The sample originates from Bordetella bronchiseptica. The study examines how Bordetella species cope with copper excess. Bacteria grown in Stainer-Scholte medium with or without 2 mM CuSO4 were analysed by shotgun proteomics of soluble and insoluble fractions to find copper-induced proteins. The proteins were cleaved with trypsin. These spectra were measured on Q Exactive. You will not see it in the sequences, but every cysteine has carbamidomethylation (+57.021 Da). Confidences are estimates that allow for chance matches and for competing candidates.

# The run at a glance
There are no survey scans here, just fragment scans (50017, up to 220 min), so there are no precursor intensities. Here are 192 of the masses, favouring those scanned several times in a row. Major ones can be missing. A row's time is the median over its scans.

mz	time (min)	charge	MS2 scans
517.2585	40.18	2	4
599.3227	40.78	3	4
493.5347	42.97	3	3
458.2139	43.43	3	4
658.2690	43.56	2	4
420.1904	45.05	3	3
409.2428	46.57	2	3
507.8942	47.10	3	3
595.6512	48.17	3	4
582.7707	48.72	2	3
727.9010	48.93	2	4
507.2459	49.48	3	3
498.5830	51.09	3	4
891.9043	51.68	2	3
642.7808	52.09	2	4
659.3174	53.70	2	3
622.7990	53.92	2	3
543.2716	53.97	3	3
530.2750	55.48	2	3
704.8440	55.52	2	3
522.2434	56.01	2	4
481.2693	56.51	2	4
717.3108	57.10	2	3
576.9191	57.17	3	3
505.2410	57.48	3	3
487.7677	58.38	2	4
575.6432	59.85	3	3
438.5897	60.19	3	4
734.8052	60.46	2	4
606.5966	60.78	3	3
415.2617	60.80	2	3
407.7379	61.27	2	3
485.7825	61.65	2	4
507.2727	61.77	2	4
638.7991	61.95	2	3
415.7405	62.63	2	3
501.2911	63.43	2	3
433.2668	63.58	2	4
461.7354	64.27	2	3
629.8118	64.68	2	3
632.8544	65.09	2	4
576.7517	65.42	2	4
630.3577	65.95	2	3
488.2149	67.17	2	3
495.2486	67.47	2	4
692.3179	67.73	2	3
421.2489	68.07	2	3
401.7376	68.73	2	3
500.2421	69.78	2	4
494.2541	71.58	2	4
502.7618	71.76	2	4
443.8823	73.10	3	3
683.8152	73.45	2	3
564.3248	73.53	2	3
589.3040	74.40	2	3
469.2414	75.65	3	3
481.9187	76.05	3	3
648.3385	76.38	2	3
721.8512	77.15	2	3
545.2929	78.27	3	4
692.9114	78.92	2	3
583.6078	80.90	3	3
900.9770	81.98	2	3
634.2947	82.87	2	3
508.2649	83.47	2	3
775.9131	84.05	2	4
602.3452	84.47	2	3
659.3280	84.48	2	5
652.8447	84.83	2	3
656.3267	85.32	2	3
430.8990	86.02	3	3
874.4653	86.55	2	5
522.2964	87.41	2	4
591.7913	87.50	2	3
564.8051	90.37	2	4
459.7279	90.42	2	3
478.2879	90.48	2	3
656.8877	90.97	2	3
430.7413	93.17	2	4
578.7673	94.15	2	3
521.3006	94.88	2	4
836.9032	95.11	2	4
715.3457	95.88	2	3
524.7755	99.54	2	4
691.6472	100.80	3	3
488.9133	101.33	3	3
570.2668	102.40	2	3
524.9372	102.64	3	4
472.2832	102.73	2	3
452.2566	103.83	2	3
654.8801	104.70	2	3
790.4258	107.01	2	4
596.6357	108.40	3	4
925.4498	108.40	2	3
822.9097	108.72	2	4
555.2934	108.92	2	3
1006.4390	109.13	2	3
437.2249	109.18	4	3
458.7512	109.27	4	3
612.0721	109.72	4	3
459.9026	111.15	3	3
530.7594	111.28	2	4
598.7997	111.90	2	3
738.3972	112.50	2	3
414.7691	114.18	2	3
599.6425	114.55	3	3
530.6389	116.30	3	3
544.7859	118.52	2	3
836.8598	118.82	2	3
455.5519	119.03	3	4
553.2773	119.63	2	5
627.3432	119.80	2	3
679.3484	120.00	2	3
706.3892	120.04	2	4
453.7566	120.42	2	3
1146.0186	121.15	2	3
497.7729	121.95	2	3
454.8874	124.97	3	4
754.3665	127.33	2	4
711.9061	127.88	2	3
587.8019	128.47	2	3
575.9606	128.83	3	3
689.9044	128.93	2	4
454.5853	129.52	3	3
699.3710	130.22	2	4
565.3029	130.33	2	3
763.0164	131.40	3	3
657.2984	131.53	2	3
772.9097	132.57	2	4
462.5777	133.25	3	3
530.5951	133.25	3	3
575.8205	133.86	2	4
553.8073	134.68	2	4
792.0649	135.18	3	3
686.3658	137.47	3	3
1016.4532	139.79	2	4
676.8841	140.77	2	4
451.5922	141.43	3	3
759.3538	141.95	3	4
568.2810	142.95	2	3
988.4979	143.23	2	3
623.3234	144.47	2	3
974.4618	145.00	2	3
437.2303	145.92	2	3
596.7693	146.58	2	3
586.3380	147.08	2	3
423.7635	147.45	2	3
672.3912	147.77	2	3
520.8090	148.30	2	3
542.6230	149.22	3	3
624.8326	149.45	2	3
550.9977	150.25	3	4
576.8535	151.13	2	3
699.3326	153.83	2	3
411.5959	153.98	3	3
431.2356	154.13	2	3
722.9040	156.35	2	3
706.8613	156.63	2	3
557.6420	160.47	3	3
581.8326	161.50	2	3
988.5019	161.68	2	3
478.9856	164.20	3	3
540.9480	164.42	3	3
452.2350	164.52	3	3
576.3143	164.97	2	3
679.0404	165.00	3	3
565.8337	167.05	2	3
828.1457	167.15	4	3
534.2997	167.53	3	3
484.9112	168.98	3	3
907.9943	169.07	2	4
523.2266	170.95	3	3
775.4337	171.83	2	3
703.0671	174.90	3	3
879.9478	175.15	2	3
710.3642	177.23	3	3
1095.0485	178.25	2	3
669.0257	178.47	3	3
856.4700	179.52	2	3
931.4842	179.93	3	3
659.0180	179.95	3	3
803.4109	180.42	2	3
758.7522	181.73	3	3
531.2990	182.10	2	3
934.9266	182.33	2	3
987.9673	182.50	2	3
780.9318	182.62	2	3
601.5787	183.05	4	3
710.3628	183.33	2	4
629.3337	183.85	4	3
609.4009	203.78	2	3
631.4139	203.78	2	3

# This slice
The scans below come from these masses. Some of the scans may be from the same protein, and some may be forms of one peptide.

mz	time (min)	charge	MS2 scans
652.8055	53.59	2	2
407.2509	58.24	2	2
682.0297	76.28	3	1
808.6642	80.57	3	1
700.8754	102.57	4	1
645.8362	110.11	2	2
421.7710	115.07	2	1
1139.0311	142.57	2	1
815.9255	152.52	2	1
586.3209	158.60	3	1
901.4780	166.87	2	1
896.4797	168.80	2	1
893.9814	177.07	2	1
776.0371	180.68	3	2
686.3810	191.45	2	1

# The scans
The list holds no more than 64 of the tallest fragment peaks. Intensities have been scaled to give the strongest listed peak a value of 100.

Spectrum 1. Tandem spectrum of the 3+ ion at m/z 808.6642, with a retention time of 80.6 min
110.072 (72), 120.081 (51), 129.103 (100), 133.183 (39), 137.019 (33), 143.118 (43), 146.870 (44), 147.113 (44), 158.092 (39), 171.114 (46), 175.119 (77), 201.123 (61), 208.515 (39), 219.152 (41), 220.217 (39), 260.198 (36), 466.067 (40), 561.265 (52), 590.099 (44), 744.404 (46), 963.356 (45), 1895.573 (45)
Fragment matches: none made
Potential peptides: unassigned

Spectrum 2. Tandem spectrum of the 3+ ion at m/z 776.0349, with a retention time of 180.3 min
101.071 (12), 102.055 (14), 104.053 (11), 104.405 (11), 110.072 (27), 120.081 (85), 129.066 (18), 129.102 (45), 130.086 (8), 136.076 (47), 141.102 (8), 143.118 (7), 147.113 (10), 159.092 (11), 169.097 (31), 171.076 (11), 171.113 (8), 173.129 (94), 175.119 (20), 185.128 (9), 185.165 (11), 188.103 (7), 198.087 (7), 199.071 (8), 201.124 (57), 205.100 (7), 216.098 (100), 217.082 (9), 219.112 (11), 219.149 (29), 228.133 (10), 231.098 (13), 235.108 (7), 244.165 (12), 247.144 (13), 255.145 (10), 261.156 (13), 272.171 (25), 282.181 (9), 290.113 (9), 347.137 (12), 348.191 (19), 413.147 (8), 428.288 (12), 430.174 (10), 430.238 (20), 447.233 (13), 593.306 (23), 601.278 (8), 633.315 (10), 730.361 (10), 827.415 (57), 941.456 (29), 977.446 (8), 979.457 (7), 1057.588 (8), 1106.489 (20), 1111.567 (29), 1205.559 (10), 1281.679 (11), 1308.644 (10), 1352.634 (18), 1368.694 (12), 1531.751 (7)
Fragment matches: 102.055 is imm(E) | 104.053 is imm(M) | 110.072 is imm(H) | 120.081 is imm(F) | 136.076 is imm(Y) | 143.118 is int GL-CO | 171.113 is int GL | 175.119 is y1 | 188.103 is a2 | 198.087 is b2-H2O | 199.071 is b2-NH3 | 216.098 is b2 | 219.112 is int FA | 228.133 is int LN | 231.098 is int TE | 235.108 is int AY | 255.145 is y2-NH3 | 272.171 is y2 | 347.137 is b3 | 430.174 is b4-H2O | 430.238 is y4 | 593.306 is y5 | 730.361 is y6 | 827.415 is y7 | 941.456 is y8 | 977.446 is b18++ | 1111.567 is y10 | 1281.679 is y12 | 1368.694 is y13 | 1531.751 is y14
Potential peptides:
1. TNMTEFAYSGLGLNPHYGTPR (99%)
From: Amidase (L490_2816, A0ABR4RC03)

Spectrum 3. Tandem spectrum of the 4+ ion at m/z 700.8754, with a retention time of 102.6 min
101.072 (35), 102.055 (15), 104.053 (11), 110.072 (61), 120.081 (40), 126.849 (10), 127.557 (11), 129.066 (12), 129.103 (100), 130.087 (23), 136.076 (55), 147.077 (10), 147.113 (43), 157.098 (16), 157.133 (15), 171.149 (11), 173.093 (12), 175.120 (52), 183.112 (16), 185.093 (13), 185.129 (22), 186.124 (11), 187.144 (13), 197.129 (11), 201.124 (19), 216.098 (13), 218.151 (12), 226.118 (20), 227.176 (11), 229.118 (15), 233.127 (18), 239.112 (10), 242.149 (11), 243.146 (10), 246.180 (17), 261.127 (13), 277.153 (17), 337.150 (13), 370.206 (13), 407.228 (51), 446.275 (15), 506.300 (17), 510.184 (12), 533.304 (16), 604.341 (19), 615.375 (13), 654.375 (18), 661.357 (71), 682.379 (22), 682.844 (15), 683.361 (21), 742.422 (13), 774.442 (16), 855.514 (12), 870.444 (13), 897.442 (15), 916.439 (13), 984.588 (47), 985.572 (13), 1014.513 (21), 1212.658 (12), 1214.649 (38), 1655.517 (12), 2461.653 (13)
Fragment matches: none made
Potential peptides: not identified

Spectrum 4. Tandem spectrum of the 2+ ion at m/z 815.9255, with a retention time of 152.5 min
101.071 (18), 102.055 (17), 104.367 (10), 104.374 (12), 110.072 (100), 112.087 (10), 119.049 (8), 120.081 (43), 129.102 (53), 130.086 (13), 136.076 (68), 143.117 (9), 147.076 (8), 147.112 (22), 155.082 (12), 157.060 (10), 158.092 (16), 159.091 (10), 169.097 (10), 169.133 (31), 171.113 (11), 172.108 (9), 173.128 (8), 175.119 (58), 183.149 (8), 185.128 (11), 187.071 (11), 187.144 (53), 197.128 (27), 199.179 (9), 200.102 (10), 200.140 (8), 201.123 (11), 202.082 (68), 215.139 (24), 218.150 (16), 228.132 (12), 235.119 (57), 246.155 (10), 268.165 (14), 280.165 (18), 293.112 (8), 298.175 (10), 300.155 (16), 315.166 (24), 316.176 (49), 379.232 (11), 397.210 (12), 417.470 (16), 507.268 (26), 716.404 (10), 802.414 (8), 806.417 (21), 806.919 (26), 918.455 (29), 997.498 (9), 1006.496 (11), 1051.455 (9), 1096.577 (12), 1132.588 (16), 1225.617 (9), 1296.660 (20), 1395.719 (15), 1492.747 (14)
Fragment matches: none made
Potential peptides: not identified

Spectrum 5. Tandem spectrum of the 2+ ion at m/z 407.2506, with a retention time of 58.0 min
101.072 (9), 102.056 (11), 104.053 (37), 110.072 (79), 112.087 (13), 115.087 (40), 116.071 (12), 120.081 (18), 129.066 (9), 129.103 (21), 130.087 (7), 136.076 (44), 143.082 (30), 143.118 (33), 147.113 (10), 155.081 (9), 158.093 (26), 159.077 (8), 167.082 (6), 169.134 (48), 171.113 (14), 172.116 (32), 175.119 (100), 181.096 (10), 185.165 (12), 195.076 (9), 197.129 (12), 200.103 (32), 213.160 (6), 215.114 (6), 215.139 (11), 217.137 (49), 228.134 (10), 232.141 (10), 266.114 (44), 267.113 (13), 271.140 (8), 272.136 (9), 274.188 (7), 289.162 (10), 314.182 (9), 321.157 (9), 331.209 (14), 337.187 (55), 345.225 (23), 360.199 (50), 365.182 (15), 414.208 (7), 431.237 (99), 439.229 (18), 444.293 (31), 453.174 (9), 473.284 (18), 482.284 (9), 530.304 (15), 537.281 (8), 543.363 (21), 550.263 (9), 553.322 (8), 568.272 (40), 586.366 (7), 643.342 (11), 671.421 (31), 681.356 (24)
Fragment matches: 112.087 is imm(R-NH3) | 115.087 is a2 | 143.082 is b2 | 158.093 is y1-NH3 | 175.119 is y1 | 200.103 is b3 | 215.114 is y2-NH3 | 228.134 is int GAV | 232.141 is y2 | 271.140 is b4 | 314.182 is y3-NH3 | 331.209 is y3 | 444.293 is y4 | 543.363 is y5 | 671.421 is y7
Potential peptides:
1. AAGAVIVGR (99%)
From: Amidase (L490_2816, A0ABR4RC03)
Probable co-eluting peptide: DAHEIVAHAVR [z=3] - 274.188 is y2 | 345.225 is y3 | 453.174 is b4 | 482.284 is y4 | 553.322 is y5

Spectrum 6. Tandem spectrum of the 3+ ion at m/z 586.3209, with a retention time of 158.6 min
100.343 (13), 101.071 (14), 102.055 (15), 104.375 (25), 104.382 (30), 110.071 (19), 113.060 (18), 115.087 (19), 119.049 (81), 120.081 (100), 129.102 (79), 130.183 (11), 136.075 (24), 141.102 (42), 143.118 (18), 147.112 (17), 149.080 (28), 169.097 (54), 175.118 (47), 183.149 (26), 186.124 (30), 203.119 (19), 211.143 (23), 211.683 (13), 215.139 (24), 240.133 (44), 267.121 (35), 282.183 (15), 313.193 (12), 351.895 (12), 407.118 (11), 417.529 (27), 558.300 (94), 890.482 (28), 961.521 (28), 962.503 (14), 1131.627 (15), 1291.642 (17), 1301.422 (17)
Fragment matches: 101.071 is imm(Q) | 120.081 is imm(F) | 175.118 is y1 | 183.149 is a2 | 211.143 is b2 | 240.133 is int PAA | 282.183 is b3 | 558.300 is y5 | 890.482 is y8 | 961.521 is y9 | 1131.627 is y11 | 1291.642 is y12
Potential peptides:
1. IPAALCGLAGFKPSAQR (99%)
From: Amidase (L490_2816, A0ABR4RC03)

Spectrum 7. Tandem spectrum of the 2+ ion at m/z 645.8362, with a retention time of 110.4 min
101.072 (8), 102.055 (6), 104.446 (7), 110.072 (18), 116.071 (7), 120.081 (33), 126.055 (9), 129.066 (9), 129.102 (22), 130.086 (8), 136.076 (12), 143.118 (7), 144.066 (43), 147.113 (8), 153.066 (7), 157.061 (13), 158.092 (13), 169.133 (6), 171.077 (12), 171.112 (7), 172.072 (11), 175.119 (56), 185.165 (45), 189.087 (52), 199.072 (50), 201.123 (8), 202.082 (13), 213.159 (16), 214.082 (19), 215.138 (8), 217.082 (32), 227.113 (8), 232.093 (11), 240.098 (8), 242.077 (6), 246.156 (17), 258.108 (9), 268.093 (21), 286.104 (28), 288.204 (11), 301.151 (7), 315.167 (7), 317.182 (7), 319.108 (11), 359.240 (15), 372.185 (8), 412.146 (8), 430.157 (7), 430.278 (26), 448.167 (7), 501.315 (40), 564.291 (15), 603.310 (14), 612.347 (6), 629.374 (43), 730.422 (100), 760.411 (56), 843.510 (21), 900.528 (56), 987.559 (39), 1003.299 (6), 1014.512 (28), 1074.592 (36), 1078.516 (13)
Fragment matches: 101.072 is imm(Q) | 143.118 is int GL-CO | 158.092 is y1-NH3 | 171.112 is int GL | 175.119 is y1 | 189.087 is a2 | 199.072 is b2-H2O | 214.082 is int SSG-H2O | 215.138 is int LT | 217.082 is b2 | 232.093 is int SSG | 246.156 is y2 | 286.104 is b3-H2O | 301.151 is int TQA | 359.240 is y3 | 372.185 is int TQAA | 430.157 is b5-H2O | 430.278 is y4 | 448.167 is b5 | 501.315 is y5 | 612.347 is y6-NH3 | 629.374 is y6 | 730.422 is y7 | 843.510 is y8 | 900.528 is y9 | 987.559 is y10 | 1074.592 is y11
Potential peptides:
1. DTSSGLTQAALAR (99%)
From: Amidase (L490_2816, A0ABR4RC03)

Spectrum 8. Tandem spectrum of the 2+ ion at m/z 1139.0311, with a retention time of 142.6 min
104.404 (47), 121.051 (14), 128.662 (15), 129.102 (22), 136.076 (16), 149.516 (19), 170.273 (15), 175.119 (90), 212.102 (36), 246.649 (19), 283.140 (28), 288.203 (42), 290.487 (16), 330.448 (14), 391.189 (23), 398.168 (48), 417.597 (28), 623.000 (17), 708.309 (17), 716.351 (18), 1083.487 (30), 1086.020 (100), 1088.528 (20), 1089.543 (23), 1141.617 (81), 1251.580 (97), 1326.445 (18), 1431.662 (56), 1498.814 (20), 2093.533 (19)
Fragment matches: none made
Potential peptides: no peptide assigned

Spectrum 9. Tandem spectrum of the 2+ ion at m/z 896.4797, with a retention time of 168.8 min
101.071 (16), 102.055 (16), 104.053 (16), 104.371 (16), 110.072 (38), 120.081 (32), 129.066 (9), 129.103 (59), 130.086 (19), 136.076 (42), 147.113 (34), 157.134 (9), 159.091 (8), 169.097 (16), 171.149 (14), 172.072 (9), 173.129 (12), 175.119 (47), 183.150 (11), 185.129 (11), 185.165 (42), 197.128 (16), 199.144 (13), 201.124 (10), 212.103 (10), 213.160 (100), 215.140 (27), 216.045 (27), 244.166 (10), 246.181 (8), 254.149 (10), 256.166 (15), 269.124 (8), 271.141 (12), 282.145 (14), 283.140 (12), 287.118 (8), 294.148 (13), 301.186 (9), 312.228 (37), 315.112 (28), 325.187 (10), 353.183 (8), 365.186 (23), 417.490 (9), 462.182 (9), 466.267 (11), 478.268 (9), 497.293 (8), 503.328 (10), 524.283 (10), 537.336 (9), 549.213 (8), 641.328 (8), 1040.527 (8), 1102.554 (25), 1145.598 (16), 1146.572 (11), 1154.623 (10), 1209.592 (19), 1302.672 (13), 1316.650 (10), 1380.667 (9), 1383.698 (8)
Fragment matches: none made
Potential peptides: no reliable match

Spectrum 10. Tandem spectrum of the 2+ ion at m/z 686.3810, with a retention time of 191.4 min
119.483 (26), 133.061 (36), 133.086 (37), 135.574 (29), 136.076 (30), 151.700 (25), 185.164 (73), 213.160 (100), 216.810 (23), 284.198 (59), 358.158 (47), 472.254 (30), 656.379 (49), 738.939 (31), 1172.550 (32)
Fragment matches: 133.061 is y2 | 185.164 is a2 | 213.160 is b2 | 284.198 is b3 | 358.158 is int IED | 656.379 is b7
Potential peptides:
1. VLAIGMAIEDLLGG (90%)
From: Amidase (L490_2816, A0ABR4RC03)

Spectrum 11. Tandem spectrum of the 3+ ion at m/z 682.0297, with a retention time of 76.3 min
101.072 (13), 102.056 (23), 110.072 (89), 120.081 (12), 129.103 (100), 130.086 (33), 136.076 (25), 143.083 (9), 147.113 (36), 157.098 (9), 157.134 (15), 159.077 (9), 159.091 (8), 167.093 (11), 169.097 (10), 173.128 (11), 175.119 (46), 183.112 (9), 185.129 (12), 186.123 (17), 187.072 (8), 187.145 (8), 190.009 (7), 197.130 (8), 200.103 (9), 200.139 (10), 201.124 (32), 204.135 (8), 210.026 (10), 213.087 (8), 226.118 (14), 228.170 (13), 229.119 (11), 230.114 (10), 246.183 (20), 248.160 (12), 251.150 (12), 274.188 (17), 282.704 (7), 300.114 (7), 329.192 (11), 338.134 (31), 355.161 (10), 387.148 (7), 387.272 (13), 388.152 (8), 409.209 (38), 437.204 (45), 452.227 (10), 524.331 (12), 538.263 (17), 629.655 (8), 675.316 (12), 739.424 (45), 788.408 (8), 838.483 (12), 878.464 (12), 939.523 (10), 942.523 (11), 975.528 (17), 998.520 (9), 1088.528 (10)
Fragment matches: none made
Potential peptides: none found

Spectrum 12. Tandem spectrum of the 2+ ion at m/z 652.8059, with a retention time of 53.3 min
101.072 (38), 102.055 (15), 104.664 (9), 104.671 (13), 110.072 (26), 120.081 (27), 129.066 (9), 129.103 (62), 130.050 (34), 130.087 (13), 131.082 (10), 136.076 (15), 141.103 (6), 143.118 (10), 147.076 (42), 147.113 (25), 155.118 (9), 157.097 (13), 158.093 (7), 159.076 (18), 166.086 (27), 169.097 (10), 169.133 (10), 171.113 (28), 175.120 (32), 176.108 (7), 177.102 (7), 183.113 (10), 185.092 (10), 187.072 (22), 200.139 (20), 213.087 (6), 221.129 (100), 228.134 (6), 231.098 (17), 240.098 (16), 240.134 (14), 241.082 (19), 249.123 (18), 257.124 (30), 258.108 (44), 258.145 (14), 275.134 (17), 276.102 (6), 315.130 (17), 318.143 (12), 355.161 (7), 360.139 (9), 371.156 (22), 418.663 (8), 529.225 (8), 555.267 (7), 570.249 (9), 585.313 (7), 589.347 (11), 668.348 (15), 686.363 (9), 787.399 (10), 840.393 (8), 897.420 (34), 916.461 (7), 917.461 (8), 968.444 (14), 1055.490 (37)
Fragment matches: 102.055 is imm(E) | 110.072 is imm(H) | 120.081 is imm(F) | 158.093 is y1-NH3 | 175.120 is y1 | 221.129 is a2 | 249.123 is b2 | 318.143 is b3-H2O | 555.267 is y4 | 668.348 is y5 | 840.393 is y7 | 897.420 is y8 | 1055.490 is y10
Potential peptides:
1. TFSAGGDLNHER at M+1 (99%)
From: Enoyl-CoA hydratase/isomerase family protein (L490_4588, A0ABR4RKH9)

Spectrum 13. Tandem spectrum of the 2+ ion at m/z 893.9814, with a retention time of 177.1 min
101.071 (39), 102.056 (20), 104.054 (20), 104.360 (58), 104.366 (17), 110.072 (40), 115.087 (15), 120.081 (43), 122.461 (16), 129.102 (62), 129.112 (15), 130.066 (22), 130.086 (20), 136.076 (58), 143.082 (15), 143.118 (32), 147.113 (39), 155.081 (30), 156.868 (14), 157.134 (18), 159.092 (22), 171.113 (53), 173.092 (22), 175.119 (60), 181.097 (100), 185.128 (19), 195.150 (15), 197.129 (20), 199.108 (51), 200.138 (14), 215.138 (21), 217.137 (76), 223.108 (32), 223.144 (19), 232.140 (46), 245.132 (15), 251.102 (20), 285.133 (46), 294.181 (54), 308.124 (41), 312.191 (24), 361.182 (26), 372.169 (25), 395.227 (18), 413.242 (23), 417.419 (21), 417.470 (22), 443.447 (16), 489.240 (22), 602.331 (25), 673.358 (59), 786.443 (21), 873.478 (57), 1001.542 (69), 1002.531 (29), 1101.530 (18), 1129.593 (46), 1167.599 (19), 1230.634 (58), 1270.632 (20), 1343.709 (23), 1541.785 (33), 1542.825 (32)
Fragment matches: 101.071 is imm(Q) | 102.056 is imm(E) | 104.054 is imm(M) | 129.112 is imm(R) | 175.119 is y1 | 217.137 is a2 | 232.140 is y2 | 245.132 is b2 | 294.181 is int LPT-H2O | 312.191 is int LPT | 361.182 is y3 | 489.240 is y4 | 602.331 is y5 | 673.358 is y6 | 786.443 is y7 | 873.478 is y8 | 1001.542 is y9 | 1129.593 is y10 | 1167.599 is b11-NH3 | 1230.634 is y11 | 1343.709 is y12
Potential peptides:
1. MLPTLTQQSLALQEGR at M+1 (99%)
From: Amidase (L490_2816, A0ABR4RC03)

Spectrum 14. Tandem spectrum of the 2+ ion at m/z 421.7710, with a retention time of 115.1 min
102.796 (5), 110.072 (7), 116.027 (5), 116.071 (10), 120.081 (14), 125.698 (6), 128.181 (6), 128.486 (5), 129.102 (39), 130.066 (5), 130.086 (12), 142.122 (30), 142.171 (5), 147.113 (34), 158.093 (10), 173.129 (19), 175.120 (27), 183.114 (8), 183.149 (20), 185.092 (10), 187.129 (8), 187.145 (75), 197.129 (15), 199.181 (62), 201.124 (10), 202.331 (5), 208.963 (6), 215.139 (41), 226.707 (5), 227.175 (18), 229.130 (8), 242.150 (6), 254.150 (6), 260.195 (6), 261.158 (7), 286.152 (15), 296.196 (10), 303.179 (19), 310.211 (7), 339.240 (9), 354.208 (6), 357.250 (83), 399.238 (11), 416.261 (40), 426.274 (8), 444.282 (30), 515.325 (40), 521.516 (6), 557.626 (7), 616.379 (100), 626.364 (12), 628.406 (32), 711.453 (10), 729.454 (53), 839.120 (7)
Fragment matches: 129.102 is y1-H2O | 130.086 is y1-NH3 | 147.113 is y1 | 185.092 is int SP | 187.145 is a2 | 197.129 is b2-H2O | 215.139 is b2 | 260.195 is y2 | 310.211 is b3-H2O | 339.240 is y3-H2O | 357.250 is y3 | 426.274 is y4-H2O | 444.282 is y4 | 515.325 is y5 | 628.406 is y6 | 729.454 is y7
Potential peptides:
1. ITLASPLK (99%)
From: Enoyl-CoA hydratase/isomerase family protein (L490_4588, A0ABR4RKH9)

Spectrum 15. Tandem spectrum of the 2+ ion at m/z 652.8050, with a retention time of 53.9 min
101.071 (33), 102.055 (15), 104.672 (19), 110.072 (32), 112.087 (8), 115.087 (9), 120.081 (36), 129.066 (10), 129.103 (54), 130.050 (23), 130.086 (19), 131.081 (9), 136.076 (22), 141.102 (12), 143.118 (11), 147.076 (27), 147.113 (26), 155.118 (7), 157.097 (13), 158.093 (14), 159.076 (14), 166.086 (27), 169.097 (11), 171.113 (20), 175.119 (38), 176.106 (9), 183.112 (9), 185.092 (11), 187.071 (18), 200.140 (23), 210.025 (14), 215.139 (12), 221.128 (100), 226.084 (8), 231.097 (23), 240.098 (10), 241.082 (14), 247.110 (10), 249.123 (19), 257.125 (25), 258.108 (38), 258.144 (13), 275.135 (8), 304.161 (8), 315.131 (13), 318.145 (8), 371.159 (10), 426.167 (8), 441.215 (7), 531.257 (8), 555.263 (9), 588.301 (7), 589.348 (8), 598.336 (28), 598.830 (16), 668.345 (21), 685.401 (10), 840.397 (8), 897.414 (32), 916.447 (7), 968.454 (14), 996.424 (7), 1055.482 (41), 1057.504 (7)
Fragment matches: 102.055 is imm(E) | 110.072 is imm(H) | 112.087 is imm(R-NH3) | 120.081 is imm(F) | 158.093 is y1-NH3 | 175.119 is y1 | 221.128 is a2 | 249.123 is b2 | 304.161 is y2 | 318.145 is b3-H2O | 555.263 is y4 | 668.345 is y5 | 840.397 is y7 | 897.414 is y8 | 968.454 is y9 | 1055.482 is y10
Potential peptides:
1. TFSAGGDLNHER at M+1 (99%)
From: Enoyl-CoA hydratase/isomerase family protein (L490_4588, A0ABR4RKH9)

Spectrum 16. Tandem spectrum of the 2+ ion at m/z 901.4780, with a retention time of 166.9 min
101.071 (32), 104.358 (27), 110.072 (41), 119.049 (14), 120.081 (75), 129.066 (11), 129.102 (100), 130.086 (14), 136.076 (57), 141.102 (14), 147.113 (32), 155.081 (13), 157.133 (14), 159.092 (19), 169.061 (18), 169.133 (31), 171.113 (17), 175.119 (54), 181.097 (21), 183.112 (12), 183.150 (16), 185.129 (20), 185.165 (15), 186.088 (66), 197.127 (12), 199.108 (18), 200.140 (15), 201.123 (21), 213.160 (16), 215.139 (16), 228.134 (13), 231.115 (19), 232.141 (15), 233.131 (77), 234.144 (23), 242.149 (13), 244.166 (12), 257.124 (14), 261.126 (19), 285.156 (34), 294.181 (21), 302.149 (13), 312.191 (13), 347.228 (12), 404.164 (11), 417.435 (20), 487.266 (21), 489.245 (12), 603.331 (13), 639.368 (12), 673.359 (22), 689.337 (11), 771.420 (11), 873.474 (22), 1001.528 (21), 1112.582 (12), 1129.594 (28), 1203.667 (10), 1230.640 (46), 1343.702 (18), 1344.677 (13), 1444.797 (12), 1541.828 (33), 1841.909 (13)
Fragment matches: 101.071 is imm(Q) | 175.119 is y1 | 197.127 is b2-CH4SO | 232.141 is y2 | 233.131 is a2 | 261.126 is b2 | 294.181 is b3-CH4SO | 312.191 is int LPT | 489.245 is y4 | 673.359 is b6 | 771.420 is y14++ | 873.474 is y8 | 1001.528 is y9 | 1112.582 is b10-NH3 | 1129.594 is b10 | 1230.640 is y11 | 1343.702 is y12 | 1444.797 is y13 | 1541.828 is y14
Potential peptides:
1. M[Oxidation]LPTLTQQSLALQEGR (99%)
From: Amidase (L490_2816, A0ABR4RC03)

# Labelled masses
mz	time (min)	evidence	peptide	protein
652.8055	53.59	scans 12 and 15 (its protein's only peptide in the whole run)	TFSAGGDLNHER at M+1	Enoyl-CoA hydratase/isomerase family protein (A0ABR4RKH9) (rests on one peptide)
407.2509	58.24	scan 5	AAGAVIVGR	Amidase (A0ABR4RC03)
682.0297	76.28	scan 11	not assigned	-
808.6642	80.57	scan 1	not assigned	-
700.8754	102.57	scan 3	not assigned	-
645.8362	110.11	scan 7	DTSSGLTQAALAR	Amidase (A0ABR4RC03)
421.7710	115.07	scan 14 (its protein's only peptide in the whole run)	ITLASPLK	Enoyl-CoA hydratase/isomerase family protein (A0ABR4RKH9) (rests on one peptide)
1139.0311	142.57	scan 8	not assigned	-
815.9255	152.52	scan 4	not assigned	-
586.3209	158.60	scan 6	IPAALCGLAGFKPSAQR	Amidase (A0ABR4RC03)
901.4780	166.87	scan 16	M[Oxidation]LPTLTQQSLALQEGR	Amidase (A0ABR4RC03)
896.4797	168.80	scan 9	not assigned	-
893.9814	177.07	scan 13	MLPTLTQQSLALQEGR at M+1	Amidase (A0ABR4RC03)
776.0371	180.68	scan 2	TNMTEFAYSGLGLNPHYGTPR	Amidase (A0ABR4RC03)
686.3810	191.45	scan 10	VLAIGMAIEDLLGG	Amidase (A0ABR4RC03)

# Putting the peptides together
- Scans 2, 5, 6, 7, 10, 13 and 16: 6 peptides of Amidase (L490_2816, A0ABR4RC03). These scans cover residues 1-29, 112-141, 182-198 and 436-449 of its 449 residues.
- Scans 12, 14 and 15: 2 peptides of Enoyl-CoA hydratase/isomerase family protein (L490_4588, A0ABR4RKH9). These scans cover residues 23-30 and 66-77 of its 269 residues.